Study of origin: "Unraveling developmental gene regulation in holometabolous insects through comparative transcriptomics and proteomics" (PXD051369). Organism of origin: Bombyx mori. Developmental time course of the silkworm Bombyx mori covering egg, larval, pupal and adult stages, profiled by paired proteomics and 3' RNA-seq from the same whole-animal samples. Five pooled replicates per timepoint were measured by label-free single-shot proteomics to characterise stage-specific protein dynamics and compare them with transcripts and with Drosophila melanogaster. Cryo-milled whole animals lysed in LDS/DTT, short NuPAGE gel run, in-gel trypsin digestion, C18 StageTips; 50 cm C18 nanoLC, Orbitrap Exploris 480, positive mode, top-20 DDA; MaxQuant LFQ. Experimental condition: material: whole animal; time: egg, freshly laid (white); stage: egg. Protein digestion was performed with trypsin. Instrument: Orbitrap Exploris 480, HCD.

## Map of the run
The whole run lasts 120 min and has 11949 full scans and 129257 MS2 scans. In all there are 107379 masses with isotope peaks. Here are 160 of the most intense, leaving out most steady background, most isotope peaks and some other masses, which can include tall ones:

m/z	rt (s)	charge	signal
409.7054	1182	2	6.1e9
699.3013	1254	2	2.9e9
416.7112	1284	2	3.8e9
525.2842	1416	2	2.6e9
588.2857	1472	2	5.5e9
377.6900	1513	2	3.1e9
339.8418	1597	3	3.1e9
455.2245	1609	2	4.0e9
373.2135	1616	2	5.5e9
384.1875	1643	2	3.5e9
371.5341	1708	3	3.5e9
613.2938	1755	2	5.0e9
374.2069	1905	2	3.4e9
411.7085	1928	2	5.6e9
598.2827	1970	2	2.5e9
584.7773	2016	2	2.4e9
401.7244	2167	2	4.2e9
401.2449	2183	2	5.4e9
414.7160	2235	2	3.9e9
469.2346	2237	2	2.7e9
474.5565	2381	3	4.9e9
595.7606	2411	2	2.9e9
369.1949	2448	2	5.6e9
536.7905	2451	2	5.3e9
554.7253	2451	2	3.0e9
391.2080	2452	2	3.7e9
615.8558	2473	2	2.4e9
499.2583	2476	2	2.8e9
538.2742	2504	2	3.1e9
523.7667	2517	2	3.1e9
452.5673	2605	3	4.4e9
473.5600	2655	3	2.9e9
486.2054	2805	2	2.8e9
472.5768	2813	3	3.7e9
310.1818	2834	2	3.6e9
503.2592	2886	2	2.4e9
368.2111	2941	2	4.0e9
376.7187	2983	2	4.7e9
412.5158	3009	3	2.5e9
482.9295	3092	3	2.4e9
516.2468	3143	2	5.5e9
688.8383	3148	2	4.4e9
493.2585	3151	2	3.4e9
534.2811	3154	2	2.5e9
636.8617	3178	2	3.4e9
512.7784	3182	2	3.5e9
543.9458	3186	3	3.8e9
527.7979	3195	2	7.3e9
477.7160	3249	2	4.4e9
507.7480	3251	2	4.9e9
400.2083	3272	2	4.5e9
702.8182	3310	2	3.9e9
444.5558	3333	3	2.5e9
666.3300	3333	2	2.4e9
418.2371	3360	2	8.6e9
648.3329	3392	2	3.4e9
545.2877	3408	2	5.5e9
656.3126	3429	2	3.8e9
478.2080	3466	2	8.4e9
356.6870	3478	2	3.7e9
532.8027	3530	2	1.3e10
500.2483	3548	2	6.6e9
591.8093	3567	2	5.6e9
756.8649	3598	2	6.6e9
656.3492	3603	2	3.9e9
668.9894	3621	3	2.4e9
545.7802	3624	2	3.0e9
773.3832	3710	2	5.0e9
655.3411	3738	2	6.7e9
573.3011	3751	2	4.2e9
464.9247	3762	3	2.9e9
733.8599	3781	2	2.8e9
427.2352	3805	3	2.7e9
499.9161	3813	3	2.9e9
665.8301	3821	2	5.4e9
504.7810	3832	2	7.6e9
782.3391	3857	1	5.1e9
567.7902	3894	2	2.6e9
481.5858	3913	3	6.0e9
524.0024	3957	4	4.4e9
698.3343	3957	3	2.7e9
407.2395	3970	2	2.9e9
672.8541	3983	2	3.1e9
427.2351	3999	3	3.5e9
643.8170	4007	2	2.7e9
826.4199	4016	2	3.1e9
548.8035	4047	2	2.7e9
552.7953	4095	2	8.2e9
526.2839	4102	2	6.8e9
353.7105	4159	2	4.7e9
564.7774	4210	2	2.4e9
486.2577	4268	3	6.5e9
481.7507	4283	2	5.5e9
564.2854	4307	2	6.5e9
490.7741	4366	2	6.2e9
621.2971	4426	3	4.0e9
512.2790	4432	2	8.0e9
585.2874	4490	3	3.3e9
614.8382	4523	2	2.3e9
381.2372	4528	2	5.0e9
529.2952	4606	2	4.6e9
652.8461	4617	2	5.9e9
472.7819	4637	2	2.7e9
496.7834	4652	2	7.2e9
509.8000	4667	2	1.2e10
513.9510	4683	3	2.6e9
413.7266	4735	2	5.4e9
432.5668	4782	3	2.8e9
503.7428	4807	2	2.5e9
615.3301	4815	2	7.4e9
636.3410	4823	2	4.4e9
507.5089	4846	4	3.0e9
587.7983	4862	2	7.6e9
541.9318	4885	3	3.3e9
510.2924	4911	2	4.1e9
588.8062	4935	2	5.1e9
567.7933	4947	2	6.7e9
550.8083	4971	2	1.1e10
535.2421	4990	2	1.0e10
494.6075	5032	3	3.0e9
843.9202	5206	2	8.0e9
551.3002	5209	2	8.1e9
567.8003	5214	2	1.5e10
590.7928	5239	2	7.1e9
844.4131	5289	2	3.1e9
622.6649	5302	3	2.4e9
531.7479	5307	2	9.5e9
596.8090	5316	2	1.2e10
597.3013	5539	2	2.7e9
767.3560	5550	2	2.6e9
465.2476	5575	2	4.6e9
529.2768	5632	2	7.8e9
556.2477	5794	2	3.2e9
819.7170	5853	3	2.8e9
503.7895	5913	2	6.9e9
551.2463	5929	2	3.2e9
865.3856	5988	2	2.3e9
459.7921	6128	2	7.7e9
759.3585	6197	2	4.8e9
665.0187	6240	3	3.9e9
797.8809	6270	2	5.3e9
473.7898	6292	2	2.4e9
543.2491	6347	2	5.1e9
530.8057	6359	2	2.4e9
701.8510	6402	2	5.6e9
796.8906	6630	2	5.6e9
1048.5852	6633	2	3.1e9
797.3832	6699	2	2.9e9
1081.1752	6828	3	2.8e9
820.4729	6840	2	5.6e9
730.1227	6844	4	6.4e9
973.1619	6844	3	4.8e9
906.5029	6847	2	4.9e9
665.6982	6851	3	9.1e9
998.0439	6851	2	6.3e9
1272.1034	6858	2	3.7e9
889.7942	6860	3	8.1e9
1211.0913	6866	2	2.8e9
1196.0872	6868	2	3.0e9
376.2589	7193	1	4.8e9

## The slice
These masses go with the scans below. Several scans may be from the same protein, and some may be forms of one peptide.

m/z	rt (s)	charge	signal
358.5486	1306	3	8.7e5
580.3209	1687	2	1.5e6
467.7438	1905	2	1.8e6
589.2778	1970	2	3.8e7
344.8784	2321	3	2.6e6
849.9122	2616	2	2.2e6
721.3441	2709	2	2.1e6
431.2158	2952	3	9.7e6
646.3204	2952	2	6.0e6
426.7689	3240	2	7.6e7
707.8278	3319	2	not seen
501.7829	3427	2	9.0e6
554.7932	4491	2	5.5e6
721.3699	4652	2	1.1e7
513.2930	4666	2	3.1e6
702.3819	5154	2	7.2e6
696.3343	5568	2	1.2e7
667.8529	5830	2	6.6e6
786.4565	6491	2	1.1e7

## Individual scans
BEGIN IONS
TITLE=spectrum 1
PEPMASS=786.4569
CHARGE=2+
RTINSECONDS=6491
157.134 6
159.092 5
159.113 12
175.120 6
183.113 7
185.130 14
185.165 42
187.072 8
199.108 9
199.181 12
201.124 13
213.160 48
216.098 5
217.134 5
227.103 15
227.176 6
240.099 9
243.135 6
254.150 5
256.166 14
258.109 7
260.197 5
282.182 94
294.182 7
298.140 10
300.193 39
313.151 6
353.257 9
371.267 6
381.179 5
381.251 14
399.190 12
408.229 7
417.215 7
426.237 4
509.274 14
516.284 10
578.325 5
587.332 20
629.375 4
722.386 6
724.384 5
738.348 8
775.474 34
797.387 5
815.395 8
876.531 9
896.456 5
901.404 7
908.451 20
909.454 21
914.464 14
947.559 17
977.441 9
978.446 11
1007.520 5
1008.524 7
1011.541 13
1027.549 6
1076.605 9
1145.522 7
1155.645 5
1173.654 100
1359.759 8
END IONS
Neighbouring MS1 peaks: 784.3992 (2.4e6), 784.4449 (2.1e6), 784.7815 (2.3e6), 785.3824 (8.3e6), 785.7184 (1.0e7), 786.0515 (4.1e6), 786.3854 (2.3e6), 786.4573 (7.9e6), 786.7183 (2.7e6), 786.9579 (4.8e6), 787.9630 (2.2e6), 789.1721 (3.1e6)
Peak annotations: 183.11 (int(LS-H2O)) | 185.17 (a2) | 199.11 (int(TP)) | 201.12 (int(LS)) | 213.16 (b2) | 227.10 (int(PE)) | 260.20 (y2) | 282.18 (b3-H2O) | 298.14 (int(PEA)) | 300.19 (b3) | 381.25 (b4-H2O) | 399.19 (int(PEAT)) | 417.22 (int(ATPF)) | 516.28 (int(PFTAV)) | 578.33 (y11-H2O^2+) | 587.33 (y11^2+) | 775.47 (y7) | 947.56 (y9) | 1076.61 (y10) | 1155.65 (y11-H2O) | 1173.65 (y11) | 1359.76 (y13)
Match: VLSVPEATPFTAVLK
Chance of being right: 99%
Other candidates: none found

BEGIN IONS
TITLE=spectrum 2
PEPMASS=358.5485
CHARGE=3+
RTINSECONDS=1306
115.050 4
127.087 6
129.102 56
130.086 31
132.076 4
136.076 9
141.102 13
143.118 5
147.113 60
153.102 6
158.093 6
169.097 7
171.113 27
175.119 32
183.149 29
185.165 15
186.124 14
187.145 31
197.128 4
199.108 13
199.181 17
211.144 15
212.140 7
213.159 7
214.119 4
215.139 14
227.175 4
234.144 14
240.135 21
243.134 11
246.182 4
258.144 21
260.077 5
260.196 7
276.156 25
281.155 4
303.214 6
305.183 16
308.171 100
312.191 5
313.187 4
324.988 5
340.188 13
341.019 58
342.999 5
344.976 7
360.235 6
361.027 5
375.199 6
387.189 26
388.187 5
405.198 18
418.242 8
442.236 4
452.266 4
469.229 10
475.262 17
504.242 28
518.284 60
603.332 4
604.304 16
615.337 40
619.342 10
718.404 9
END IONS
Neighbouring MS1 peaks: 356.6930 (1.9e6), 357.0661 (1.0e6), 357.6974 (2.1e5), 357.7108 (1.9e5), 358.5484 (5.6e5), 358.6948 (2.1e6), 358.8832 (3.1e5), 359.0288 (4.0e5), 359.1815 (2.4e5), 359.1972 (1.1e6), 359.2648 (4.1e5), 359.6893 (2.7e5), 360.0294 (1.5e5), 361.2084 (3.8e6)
Peak annotations: 129.10 (y1-H2O) | 130.09 (y1-NH3) | 143.12 (a2) | 147.11 (y1) | 153.10 (b2-H2O) | 171.11 (b2) | 214.12 (int(GGV)) | 234.14 (y2) | 240.14 (int(VTG-H2O)) | 258.14 (int(VTG)) | 305.18 (y3) | 452.27 (y9^2+) | 518.28 (y6) | 619.34 (y7) | 718.40 (y8)
Match: VAK[Carbamidomethyl]VTGGVASK
Chance of being right: 90%
Other candidates: none found

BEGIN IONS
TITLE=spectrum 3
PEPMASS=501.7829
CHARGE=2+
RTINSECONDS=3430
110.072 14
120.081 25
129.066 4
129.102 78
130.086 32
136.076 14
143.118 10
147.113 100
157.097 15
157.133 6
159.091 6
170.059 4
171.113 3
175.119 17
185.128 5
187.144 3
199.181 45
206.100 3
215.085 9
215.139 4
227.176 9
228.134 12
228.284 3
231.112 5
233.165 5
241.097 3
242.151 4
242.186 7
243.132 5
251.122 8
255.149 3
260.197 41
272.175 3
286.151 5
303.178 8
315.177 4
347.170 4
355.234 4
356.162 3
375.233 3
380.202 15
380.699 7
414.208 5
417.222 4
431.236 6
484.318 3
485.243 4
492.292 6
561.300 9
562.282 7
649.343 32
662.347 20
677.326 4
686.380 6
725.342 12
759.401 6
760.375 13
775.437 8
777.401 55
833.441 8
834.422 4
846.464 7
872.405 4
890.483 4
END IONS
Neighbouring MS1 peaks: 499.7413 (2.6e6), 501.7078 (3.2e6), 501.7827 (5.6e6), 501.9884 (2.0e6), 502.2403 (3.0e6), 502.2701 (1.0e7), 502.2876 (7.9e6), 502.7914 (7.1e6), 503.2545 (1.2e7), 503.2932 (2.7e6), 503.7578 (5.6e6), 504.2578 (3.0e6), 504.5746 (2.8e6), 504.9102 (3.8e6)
Peak annotations: 129.10 (a2) | 157.10 (b2) | 175.12 (y1) | 228.13 (b3) | 375.23 (y3) | 561.30 (y5) | 662.35 (y6) | 775.44 (y7) | 846.46 (y8)
Match: GVALTGEISR
Chance of being right: 99%
Other candidates: none found

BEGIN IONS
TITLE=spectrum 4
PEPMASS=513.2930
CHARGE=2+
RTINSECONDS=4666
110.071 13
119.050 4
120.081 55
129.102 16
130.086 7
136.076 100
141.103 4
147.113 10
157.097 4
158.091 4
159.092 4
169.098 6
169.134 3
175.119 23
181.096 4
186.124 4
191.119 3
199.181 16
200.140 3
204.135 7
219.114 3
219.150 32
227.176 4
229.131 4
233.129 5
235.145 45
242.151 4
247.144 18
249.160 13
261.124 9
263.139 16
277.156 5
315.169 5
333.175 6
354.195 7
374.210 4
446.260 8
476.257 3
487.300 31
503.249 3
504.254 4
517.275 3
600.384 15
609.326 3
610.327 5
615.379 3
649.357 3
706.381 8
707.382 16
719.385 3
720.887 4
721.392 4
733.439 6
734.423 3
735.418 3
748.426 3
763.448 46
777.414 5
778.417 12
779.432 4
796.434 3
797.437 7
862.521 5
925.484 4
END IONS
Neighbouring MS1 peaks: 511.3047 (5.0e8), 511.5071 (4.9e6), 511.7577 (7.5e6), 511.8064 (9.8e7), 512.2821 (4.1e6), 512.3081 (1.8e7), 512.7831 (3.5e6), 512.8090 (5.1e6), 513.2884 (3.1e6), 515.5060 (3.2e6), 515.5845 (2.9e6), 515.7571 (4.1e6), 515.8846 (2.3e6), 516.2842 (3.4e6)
Peak annotations: 136.08 (Imm-Y) | 158.09 (y1-NH3) | 175.12 (y1) | 229.13 (y2-NH3) | 235.15 (a2) | 242.15 (int(IGA)) | 249.16 (int(YI-CO)) | 263.14 (b2) | 277.16 (int(YI)) | 487.30 (y5) | 600.38 (y6) | 763.45 (y7) | 862.52 (y8)
Match: YVYIGALAR
Chance of being right: 99%
Other candidates: none found
Apparently also in the isolation window: VFAPYLEGK (2+, m/z 512.28): 147.11 (y1) | 204.14 (y2) | 247.14 (b2) | 333.18 (y3) | 446.26 (y4) | 609.33 (y5) | 706.38 (y6) | 777.41 (y7)

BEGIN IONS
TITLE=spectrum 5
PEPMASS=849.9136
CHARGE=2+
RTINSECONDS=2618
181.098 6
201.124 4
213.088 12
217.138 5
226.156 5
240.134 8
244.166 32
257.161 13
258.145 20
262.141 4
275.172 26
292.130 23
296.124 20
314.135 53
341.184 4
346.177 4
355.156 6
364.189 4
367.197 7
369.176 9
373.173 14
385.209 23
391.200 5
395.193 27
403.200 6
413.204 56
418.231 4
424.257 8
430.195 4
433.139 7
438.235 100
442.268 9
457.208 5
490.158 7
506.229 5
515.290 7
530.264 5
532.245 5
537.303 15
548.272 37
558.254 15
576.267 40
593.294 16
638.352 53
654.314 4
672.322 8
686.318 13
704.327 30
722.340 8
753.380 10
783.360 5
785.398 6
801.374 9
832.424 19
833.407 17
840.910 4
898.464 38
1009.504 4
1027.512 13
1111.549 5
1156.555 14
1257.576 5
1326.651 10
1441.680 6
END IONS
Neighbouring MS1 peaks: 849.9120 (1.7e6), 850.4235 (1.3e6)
Peak annotations: 226.16 (y2-H2O) | 244.17 (y2) | 424.26 (y4-H2O) | 442.27 (y4) | 654.31 (b6-H2O) | 672.32 (b6) | 783.36 (b7-H2O) | 801.37 (b7) | 840.91 (prec-H2O^2+) | 898.46 (y9) | 1009.50 (y10-H2O) | 1027.51 (y10) | 1156.56 (y11) | 1257.58 (b12) | 1326.65 (y13)
Match: [Carbamyl]-SKNGLEEPSGSQPTPK
Chance of being right: 30%
Other candidates: none found

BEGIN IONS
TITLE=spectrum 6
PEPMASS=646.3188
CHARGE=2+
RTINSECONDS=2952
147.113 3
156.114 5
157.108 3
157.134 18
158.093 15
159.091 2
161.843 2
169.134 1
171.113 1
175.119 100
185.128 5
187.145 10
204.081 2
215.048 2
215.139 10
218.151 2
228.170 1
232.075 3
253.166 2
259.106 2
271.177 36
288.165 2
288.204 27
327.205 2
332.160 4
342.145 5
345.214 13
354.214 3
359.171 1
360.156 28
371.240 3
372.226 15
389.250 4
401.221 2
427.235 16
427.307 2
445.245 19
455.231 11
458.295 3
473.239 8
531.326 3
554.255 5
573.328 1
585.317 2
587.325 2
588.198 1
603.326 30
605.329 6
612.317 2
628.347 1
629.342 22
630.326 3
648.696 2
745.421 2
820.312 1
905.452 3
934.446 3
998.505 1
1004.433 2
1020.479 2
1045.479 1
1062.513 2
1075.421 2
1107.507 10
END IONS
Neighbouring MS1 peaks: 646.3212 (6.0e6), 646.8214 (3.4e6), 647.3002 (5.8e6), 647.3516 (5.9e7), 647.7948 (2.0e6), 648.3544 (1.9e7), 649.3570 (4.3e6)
Peak annotations: 157.11 (y1-H2O) | 157.13 (a2) | 158.09 (y1-NH3) | 175.12 (y1) | 185.13 (b2) | 271.18 (y2-NH3) | 288.20 (y2) | 531.33 (y4) | 554.26 (y9^2+) | 628.35 (y5-H2O) | 745.42 (y6) | 905.45 (y7) | 1004.43 (b9) | 1020.48 (y8) | 1107.51 (y9)
Match: AISDC[Carbamidomethyl]VDKDLR
Chance of being right: 99%
Other candidates: none found

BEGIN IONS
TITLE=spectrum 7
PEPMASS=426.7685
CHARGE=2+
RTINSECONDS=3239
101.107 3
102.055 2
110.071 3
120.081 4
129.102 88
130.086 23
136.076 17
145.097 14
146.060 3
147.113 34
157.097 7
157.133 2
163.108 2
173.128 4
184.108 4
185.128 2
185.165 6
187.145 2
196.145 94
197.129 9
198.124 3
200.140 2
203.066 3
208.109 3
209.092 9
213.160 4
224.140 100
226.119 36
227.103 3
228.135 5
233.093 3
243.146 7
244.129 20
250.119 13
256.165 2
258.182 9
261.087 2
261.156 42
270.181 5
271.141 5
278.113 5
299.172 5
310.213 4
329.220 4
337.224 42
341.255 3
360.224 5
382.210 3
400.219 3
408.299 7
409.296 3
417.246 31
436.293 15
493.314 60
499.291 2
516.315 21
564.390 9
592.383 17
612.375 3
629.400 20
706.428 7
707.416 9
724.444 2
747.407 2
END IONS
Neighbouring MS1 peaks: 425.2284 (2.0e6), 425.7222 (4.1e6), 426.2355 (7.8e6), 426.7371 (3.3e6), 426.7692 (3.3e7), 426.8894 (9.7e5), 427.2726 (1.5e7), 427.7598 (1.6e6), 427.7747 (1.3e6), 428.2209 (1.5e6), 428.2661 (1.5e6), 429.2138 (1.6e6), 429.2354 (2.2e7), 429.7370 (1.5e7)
Peak annotations: 101.11 (a1) | 129.10 (y1-H2O) | 130.09 (y1-NH3) | 147.11 (y1) | 243.15 (y2-H2O) | 244.13 (y2-NH3) | 261.16 (y2) | 271.14 (int(GVN)) | 360.22 (y3) | 400.22 (y4-NH3) | 408.30 (a4) | 417.25 (y4) | 436.29 (b4) | 493.31 (b5) | 564.39 (a6) | 592.38 (b6) | 706.43 (b7) | 707.42 (y7-NH3)
Match: KLPPGVNK
Chance of being right: 98%
Other candidates: none found

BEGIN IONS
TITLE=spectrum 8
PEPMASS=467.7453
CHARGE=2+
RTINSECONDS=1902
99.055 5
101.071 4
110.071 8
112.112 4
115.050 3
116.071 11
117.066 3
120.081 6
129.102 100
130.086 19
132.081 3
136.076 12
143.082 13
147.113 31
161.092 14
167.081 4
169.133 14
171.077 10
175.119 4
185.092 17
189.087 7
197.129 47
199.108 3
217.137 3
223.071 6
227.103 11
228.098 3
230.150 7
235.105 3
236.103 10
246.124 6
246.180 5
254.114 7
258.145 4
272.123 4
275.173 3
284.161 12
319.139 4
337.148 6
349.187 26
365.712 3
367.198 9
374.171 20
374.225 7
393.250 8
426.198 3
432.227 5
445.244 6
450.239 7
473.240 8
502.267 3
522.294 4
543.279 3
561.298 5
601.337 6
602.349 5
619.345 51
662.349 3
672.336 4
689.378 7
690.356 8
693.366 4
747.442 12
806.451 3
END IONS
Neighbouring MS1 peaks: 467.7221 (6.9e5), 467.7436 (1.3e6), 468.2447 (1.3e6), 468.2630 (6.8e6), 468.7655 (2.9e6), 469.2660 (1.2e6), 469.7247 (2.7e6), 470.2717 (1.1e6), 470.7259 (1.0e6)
Peak annotations: 101.07 (Imm-Q) | 117.07 (a2) | 129.10 (y1-H2O) | 130.09 (y1-NH3) | 147.11 (y1) | 228.10 (b3-H2O) | 258.15 (y2-NH3) | 275.17 (y2) | 602.35 (y5) | 689.38 (y6)
Match: GSTSDVLQK
Chance of being right: 80%
Other candidates: none found
Apparently also in the isolation window: STKPEFVK (2+, m/z 468.26): 189.09 (b2) | 246.18 (y2) | 393.25 (y3) | 522.29 (y4) | 543.28 (b5) | 619.35 (y5) | 747.44 (y6)

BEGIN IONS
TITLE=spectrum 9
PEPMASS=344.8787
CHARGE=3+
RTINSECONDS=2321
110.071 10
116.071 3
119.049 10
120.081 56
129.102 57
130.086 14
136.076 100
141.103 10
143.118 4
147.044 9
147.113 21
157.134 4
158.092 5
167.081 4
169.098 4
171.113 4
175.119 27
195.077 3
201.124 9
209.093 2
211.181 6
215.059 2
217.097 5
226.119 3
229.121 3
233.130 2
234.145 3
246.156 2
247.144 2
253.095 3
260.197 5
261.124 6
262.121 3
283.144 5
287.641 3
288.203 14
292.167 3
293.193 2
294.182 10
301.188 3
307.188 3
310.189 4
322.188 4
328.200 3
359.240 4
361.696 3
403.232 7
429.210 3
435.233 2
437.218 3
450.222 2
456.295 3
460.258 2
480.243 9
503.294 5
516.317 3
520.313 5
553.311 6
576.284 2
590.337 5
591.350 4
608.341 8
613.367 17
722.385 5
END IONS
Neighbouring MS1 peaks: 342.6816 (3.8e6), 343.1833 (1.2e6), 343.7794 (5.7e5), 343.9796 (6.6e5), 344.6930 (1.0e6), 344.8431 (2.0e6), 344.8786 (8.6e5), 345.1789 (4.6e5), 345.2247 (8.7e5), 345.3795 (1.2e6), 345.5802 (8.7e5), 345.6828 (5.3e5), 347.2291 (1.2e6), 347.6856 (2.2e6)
Peak annotations: 136.08 (Imm-Y) | 158.09 (y1-NH3) | 175.12 (y1) | 288.20 (y2) | 292.17 (b2) | 307.19 (y5^2+) | 403.23 (y3) | 516.32 (y4) | 613.37 (y5)
Match: KYKPLDLR
Chance of being right: 99%
Other candidates: none found

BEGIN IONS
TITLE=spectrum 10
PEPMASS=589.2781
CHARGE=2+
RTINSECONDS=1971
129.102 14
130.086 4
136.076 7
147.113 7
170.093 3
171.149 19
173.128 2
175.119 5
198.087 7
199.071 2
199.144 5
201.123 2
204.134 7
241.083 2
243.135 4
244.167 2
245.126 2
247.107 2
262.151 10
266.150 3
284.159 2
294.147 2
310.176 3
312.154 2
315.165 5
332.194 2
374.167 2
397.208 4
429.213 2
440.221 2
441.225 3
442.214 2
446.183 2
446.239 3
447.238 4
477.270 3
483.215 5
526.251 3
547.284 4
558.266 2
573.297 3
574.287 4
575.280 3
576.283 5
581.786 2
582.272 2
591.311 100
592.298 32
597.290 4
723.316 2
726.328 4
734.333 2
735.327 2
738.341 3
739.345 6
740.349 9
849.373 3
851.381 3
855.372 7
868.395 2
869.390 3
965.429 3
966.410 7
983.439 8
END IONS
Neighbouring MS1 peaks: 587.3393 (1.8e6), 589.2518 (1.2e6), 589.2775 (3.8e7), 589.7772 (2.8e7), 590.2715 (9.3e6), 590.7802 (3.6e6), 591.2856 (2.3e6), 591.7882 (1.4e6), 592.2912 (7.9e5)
Peak annotations: 129.10 (y1-H2O) | 130.09 (y1-NH3) | 136.08 (Imm-Y) | 147.11 (y1) | 310.18 (y2) | 597.29 (y5) | 726.33 (y6) | 855.37 (y7)
Match: KHGEEDATYK
Chance of being right: 85%
Other candidates: none found

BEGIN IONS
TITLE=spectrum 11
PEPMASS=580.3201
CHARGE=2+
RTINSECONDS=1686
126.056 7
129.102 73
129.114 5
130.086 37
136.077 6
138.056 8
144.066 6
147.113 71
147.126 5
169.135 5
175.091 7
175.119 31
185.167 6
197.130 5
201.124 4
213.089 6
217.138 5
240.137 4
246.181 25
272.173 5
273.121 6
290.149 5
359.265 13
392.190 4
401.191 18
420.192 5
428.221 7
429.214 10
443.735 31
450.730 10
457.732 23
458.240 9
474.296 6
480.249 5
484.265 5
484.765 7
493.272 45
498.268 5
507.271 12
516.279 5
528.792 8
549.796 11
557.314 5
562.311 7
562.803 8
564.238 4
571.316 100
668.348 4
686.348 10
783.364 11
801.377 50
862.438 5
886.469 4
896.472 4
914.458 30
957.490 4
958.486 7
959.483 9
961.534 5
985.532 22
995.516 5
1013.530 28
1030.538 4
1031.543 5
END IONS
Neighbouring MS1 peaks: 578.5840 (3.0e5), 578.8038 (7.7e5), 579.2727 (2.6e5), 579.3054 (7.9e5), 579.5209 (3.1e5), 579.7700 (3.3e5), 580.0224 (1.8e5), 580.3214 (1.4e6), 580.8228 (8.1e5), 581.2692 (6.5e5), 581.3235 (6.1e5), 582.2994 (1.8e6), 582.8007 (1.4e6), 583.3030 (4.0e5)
Peak annotations: nothing assigned
Match: unidentified

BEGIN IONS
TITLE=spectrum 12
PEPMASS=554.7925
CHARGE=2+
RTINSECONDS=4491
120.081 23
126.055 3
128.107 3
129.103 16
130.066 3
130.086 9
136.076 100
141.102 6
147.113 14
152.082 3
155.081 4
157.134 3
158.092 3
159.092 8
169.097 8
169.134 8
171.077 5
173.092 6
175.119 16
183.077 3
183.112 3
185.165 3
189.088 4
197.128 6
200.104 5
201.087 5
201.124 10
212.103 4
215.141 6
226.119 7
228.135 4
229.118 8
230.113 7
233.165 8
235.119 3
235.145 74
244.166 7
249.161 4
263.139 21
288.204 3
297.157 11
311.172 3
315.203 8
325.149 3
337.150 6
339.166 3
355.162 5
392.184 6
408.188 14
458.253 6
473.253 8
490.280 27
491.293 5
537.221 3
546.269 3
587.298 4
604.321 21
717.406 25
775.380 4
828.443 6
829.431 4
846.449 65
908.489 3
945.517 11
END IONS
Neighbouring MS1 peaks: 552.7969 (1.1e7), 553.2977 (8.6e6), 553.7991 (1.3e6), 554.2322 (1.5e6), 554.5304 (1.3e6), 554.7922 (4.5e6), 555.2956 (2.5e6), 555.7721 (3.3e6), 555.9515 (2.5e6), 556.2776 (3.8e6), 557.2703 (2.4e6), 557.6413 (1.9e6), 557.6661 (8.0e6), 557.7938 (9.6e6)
Peak annotations: 120.08 (Imm-F) | 136.08 (Imm-Y) | 141.10 (int(PA-CO)) | 158.09 (y1-NH3) | 169.10 (int(PA)) | 175.12 (y1) | 201.12 (int(VE-CO)) | 212.10 (int(NP)) | 228.14 (int(LN)) | 229.12 (int(VE)) | 235.15 (a2) | 263.14 (b2) | 392.18 (b3) | 490.28 (y4) | 587.30 (y5-NH3) | 604.32 (y5) | 717.41 (y6) | 828.44 (y7-H2O) | 846.45 (y7) | 945.52 (y8)
Match: YVELNPAFR
Chance of being right: 99%
Other candidates: none found

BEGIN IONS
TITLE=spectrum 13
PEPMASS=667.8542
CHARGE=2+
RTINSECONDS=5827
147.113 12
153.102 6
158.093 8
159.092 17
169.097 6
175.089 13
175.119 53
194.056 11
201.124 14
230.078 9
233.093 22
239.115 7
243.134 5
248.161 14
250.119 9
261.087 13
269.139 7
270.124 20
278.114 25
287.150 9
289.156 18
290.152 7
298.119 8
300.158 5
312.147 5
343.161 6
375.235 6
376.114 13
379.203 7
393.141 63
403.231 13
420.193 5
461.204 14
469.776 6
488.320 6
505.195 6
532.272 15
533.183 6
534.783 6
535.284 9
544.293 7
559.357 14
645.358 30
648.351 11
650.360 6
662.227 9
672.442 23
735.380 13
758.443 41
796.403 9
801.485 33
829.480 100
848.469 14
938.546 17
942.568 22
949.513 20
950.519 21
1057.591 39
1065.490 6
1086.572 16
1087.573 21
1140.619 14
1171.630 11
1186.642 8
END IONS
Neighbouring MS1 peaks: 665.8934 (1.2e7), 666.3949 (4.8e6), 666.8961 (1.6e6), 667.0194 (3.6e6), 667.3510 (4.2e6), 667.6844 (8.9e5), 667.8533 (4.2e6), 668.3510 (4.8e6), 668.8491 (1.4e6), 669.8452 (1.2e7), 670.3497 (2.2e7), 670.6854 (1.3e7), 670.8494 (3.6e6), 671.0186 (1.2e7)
Peak annotations: 158.09 (y1-NH3) | 175.12 (y1) | 230.08 (int(ND)) | 243.13 (int(LE)) | 250.12 (a2) | 261.09 (b2-NH3) | 278.11 (b2) | 300.16 (int(DIA)) | 343.16 (int(NDI)) | 376.11 (b3-NH3) | 393.14 (b3) | 403.23 (y3) | 532.27 (y4) | 645.36 (y5) | 758.44 (y6) | 829.48 (y7) | 942.57 (y8) | 1057.59 (y9) | 1171.63 (y10)
Match: YNDIALLELDR
Chance of being right: 99%
Other candidates: none found
Apparently also in the isolation window: QWADTVLVHTLSPNVYR (3+, m/z 667.02): 648.35 (y5) | 735.38 (y6) | 848.47 (y7) | 949.51 (y8) | 1086.57 (y9)

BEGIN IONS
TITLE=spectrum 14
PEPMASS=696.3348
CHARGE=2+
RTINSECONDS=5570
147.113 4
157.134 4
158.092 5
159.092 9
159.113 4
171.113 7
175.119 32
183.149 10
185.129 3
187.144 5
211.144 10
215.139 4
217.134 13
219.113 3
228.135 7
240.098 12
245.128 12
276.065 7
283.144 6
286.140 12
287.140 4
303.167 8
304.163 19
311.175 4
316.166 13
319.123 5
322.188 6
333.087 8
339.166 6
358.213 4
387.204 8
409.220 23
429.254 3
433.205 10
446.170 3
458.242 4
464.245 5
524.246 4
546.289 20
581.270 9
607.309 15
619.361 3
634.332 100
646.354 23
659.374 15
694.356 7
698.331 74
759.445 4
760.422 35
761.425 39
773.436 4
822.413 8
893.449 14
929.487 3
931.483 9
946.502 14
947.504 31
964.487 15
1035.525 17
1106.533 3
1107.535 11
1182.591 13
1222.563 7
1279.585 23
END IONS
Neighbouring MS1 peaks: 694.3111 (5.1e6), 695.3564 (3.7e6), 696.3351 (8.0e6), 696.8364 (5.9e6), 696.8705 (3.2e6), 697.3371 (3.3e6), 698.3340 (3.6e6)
Peak annotations: 158.09 (y1-NH3) | 159.09 (Imm-W) | 171.11 (b2) | 175.12 (y1) | 286.14 (b3) | 304.16 (y2) | 333.09 (int(GDC[Carbamidomethyl])) | 433.21 (y3) | 446.17 (b4) | 546.29 (y4) | 659.37 (y5) | 760.42 (y6) | 946.50 (y7) | 1106.53 (y8)
Match: LGDC[Carbamidomethyl]WTILEER
Chance of being right: 99%
Other candidates: none found

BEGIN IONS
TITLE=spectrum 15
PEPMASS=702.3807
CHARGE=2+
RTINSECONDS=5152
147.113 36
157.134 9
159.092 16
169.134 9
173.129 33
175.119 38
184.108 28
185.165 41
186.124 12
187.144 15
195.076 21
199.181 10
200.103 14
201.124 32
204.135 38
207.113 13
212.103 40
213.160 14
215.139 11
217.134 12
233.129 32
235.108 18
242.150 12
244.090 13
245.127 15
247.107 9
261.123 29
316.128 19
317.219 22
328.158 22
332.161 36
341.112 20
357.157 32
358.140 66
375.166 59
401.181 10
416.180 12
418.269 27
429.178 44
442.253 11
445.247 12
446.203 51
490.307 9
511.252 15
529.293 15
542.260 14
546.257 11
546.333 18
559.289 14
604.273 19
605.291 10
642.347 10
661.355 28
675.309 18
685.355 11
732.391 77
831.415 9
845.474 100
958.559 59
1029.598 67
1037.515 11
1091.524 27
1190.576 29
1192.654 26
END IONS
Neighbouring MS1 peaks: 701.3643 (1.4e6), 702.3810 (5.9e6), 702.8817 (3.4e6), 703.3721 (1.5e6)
Peak annotations: 147.11 (y1) | 184.11 (a2) | 186.12 (y2-H2O) | 187.14 (int(TL-CO)) | 195.08 (b2-NH3) | 204.14 (y2) | 207.11 (int(YA-CO)) | 212.10 (b2) | 215.14 (int(TL)) | 233.13 (int(PY-CO)) | 235.11 (int(YA)) | 261.12 (int(PY)) | 317.22 (y3) | 332.16 (int(PYA)) | 357.16 (b3-H2O) | 358.14 (b3-NH3) | 375.17 (b3) | 416.18 (int(ADQT)) | 418.27 (y4) | 429.18 (b4-NH3) | 445.25 (int(PYAI)) | 446.20 (b4) | 542.26 (b5-NH3) | 559.29 (b5) | 661.36 (y6) | 732.39 (y7) | 845.47 (y8) | 958.56 (y9) | 1029.60 (y10) | 1192.65 (y11)
Match: NPYAIIADQTLGK
Chance of being right: 99%
Other candidates: none found

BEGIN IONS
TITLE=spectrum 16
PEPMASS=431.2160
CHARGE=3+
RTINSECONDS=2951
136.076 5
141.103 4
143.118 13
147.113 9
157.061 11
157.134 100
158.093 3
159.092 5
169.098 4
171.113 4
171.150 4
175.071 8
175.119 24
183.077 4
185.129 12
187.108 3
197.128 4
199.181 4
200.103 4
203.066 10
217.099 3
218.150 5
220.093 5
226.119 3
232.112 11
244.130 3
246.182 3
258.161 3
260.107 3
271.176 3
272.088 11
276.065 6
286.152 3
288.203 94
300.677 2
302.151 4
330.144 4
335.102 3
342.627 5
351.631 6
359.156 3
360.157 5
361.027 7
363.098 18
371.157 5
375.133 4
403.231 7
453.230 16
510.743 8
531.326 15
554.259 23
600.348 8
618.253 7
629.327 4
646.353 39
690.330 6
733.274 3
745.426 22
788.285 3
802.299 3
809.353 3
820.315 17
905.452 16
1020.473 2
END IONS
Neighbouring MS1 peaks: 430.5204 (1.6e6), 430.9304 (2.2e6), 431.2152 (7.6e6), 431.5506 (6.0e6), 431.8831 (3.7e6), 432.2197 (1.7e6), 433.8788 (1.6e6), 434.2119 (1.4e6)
The same neutral mass as scan 6, in a different charge state and at about the same time. The peaks in common include scan 6's b2, y1, y2, y4, y6, y7, y8 and y9^2+.
Peak annotations: 157.13 (a2) | 158.09 (y1-NH3) | 175.07 (int(SD-CO)) | 175.12 (y1) | 185.13 (b2) | 203.07 (int(SD)) | 232.11 (int(C[Carbamidomethyl]V-CO)) | 244.13 (int(DK)) | 260.11 (int(C[Carbamidomethyl]V)) | 271.18 (y2-NH3) | 276.07 (int(DC[Carbamidomethyl])) | 288.20 (y2) | 359.16 (int(DKD)) | 363.10 (int(SDC[Carbamidomethyl])) | 375.13 (int(DC[Carbamidomethyl]V)) | 403.23 (y3) | 453.23 (y7^2+) | 510.74 (y8^2+) | 531.33 (y4) | 554.26 (y9^2+) | 629.33 (y5-NH3) | 646.35 (y5) | 745.43 (y6) | 905.45 (y7) | 1020.47 (y8)
Match: AISDC[Carbamidomethyl]VDKDLR
Chance of being right: 99%
Other candidates: none found

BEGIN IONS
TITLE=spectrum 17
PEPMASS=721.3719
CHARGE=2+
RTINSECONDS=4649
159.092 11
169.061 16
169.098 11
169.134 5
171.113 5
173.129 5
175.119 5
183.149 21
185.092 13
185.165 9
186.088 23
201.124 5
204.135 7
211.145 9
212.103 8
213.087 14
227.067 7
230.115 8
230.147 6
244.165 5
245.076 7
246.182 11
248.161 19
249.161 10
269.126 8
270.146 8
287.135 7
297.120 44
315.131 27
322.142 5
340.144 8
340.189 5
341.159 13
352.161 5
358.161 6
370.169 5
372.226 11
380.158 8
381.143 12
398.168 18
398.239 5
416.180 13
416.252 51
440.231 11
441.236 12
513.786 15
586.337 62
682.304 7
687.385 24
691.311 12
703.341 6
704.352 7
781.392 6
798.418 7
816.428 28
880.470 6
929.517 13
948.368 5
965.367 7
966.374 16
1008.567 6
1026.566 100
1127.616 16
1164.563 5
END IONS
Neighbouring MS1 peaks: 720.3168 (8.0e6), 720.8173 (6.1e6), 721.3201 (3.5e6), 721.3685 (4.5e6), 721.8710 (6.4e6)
Peak annotations: 159.09 (Imm-W) | 169.06 (b2-H2O) | 183.15 (int(PI-CO)) | 186.09 (int(GQ)) | 211.15 (int(PI)) | 212.10 (int(QT-H2O)) | 230.12 (int(QT)) | 246.18 (y2) | 287.14 (a3) | 297.12 (b3-H2O) | 315.13 (b3) | 340.19 (int(PIE)) | 341.16 (int(PGW)) | 398.17 (b4-H2O) | 416.18 (b4) | 440.23 (int(PGWV)) | 441.24 (int(TPIE)) | 513.79 (y9^2+) | 586.34 (y5) | 687.39 (y6) | 798.42 (y7-H2O) | 816.43 (y7) | 929.52 (y8) | 1026.57 (y9) | 1127.62 (y10)
Match: EGQTPIETPGWVK
Chance of being right: 99%
Other candidates: none found

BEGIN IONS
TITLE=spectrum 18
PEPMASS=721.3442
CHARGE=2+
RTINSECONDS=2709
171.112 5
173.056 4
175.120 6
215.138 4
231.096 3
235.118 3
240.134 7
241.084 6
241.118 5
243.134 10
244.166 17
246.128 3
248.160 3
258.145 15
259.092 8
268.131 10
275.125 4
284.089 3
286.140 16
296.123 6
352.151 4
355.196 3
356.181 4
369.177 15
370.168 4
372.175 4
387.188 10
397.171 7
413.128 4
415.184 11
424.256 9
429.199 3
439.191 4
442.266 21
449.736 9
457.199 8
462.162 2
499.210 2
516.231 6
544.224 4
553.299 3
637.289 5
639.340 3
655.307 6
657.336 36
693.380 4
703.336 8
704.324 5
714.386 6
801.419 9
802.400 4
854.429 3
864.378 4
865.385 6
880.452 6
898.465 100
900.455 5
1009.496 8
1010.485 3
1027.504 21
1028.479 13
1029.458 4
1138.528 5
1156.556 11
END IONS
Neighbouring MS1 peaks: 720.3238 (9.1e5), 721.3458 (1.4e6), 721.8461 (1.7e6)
Peak annotations: 171.11 (int(GL)) | 173.06 (b2) | 215.14 (int(LE-CO)) | 231.10 (int(EE-CO)) | 241.08 (int(EE-H2O)) | 243.13 (int(LE)) | 244.17 (y2) | 258.15 (a3) | 259.09 (int(EE)) | 268.13 (b3-H2O) | 286.14 (b3) | 372.18 (int(LEE)) | 387.19 (a4) | 397.17 (b4-H2O) | 415.18 (b4) | 424.26 (y4-H2O) | 429.20 (int(GLEE)) | 442.27 (y4) | 449.74 (y9^2+) | 516.23 (a5) | 544.22 (b5) | 553.30 (y5-NH3) | 639.34 (y6-H2O) | 714.39 (y7) | 801.42 (y8) | 880.45 (y9-H2O) | 898.47 (y9) | 1009.50 (y10-H2O) | 1010.49 (y10-NH3) | 1027.50 (y10) | 1138.53 (y11-H2O) | 1156.56 (y11)
Match: N[Deamidated]GLEEPSGSQPTPK
Chance of being right: 98%
Other candidates: none found

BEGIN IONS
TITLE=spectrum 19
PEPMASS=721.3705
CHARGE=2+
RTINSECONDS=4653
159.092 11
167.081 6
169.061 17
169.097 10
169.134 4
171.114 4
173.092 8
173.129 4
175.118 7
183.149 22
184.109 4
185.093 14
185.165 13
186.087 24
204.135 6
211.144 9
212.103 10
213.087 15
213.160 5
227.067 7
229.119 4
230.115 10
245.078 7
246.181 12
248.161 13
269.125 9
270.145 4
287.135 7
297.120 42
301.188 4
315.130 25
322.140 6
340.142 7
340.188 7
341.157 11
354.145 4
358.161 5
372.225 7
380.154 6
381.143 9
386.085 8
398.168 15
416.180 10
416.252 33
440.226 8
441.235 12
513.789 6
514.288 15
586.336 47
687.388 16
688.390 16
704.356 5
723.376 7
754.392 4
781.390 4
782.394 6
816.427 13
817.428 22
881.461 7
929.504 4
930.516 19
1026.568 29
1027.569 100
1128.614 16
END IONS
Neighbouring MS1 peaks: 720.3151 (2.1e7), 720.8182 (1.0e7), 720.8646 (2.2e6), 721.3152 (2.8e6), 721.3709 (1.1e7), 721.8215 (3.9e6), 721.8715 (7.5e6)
Same precursor as scan 17 and at about the same time. Recurring here: scan 17's b4, y2, y5, y6, y7, y8, y9 and y9^2+.
Peak annotations: 159.09 (Imm-W) | 169.06 (b2-H2O) | 246.18 (y2) | 287.14 (a3) | 297.12 (b3-H2O) | 315.13 (b3) | 340.19 (int(PIE)) | 398.17 (b4-H2O) | 416.18 (b4) | 441.24 (int(TPIE)) | 513.79 (y9^2+) | 586.34 (y5) | 687.39 (y6) | 816.43 (y7) | 929.50 (y8) | 1026.57 (y9)
Match: EGQTPIETPGWVK
Chance of being right: 99%
Other candidates: none found

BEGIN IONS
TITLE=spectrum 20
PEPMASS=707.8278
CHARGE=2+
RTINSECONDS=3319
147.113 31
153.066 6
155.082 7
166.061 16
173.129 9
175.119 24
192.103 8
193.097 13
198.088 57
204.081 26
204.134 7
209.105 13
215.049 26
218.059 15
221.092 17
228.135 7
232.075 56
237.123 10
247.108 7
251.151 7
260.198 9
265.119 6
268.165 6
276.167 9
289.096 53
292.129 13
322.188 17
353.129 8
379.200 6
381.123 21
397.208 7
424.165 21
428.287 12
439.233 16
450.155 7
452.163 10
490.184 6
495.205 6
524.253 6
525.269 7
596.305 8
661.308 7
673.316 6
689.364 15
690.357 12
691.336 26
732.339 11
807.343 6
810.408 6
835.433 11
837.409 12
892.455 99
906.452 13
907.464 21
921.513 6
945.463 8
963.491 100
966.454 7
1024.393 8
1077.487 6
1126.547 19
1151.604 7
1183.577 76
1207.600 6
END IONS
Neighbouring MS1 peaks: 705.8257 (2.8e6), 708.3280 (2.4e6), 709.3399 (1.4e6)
Peak annotations: 155.08 (int(PG)) | 175.12 (y1) | 193.10 (int(GY-CO)) | 204.08 (a2) | 218.06 (int(C[Carbamidomethyl]G)) | 221.09 (int(GY)) | 232.08 (b2) | 237.12 (int(YT-CO)) | 247.11 (int(YT-H2O)) | 265.12 (int(YT)) | 268.17 (int(PGI)) | 276.17 (y2) | 289.10 (b3) | 292.13 (int(GYA)) | 381.12 (int(C[Carbamidomethyl]GY)) | 397.21 (int(EPGI)) | 424.17 (a4) | 439.23 (y3) | 452.16 (b4) | 689.36 (y6-NH3) | 835.43 (y7) | 892.46 (y8) | 963.49 (y9) | 1126.55 (y10) | 1183.58 (y11)
Match: AC[Carbamidomethyl]GYAGEPGIYTR
Chance of being right: 99%
Other candidates: none found

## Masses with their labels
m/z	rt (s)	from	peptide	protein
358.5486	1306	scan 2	VAK[Carbamidomethyl]VTGGVASK	RpL35
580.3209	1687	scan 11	unknown	-
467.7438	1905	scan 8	GSTSDVLQK (uncertain)	Serine protease HP21 (F5BZV1), if the peptide is right
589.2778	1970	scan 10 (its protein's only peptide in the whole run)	KHGEEDATYK	UPF3 domain-containing protein (A0A8R2HSS4) (rests on one peptide)
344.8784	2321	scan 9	KYKPLDLR	RpL35
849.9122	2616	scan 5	[Carbamyl]-SKNGLEEPSGSQPTPK (only a guess)	Similar to amino acid transporter (G1UH29), if the peptide is right
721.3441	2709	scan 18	N[Deamidated]GLEEPSGSQPTPK	Similar to amino acid transporter (G1UH29)
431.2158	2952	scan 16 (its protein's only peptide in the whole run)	AISDC[Carbamidomethyl]VDKDLR	Uncharacterized protein (A0A8R2ALN4) (rests on one peptide)
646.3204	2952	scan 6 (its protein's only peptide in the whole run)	AISDC[Carbamidomethyl]VDKDLR	Uncharacterized protein (A0A8R2ALN4) (rests on one peptide)
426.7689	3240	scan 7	KLPPGVNK	Antennal binding protein (Q2F5L4)
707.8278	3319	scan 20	AC[Carbamidomethyl]GYAGEPGIYTR	Serine protease HP21 (F5BZV1)
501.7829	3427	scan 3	GVALTGEISR	Serine protease HP21 (F5BZV1)
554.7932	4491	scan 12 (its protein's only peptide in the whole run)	YVELNPAFR	Nudix hydrolase domain-containing protein (A0A8R2AH93) (rests on one peptide)
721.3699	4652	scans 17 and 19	EGQTPIETPGWVK	Similar to amino acid transporter (G1UH29)
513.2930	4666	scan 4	YVYIGALAR	Serine protease HP21 (F5BZV1)
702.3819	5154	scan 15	NPYAIIADQTLGK	Similar to amino acid transporter (G1UH29)
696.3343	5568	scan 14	LGDC[Carbamidomethyl]WTILEER	Similar to amino acid transporter (G1UH29)
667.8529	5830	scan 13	YNDIALLELDR	Serine protease HP21 (F5BZV1)
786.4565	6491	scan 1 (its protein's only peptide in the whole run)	VLSVPEATPFTAVLK	Ubiquitin-fold modifier 1 (A0A8R1WF27) (rests on one peptide)

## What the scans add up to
- Scans 2 and 9: 2 peptides of Large ribosomal subunit protein uL29 (RpL35, Q5UAQ4). These scans cover residues 33-43 and 77-84 of its 123 residues.
- Scans 3, 4, 13 and 20: 4 peptides of Serine protease HP21 (F5BZV1). These scans cover residues 144-153, 222-230, 257-267 and 384-396 of its 410 residues. Scan 8 may belong here too.
- Scans 14, 15, 17, 18 and 19: 4 peptides of Similar to amino acid transporter (os, G1UH29). These scans cover residues 4-17, 89-99, 109-121 and 396-408 of its 445 residues. Scan 5 may belong here too.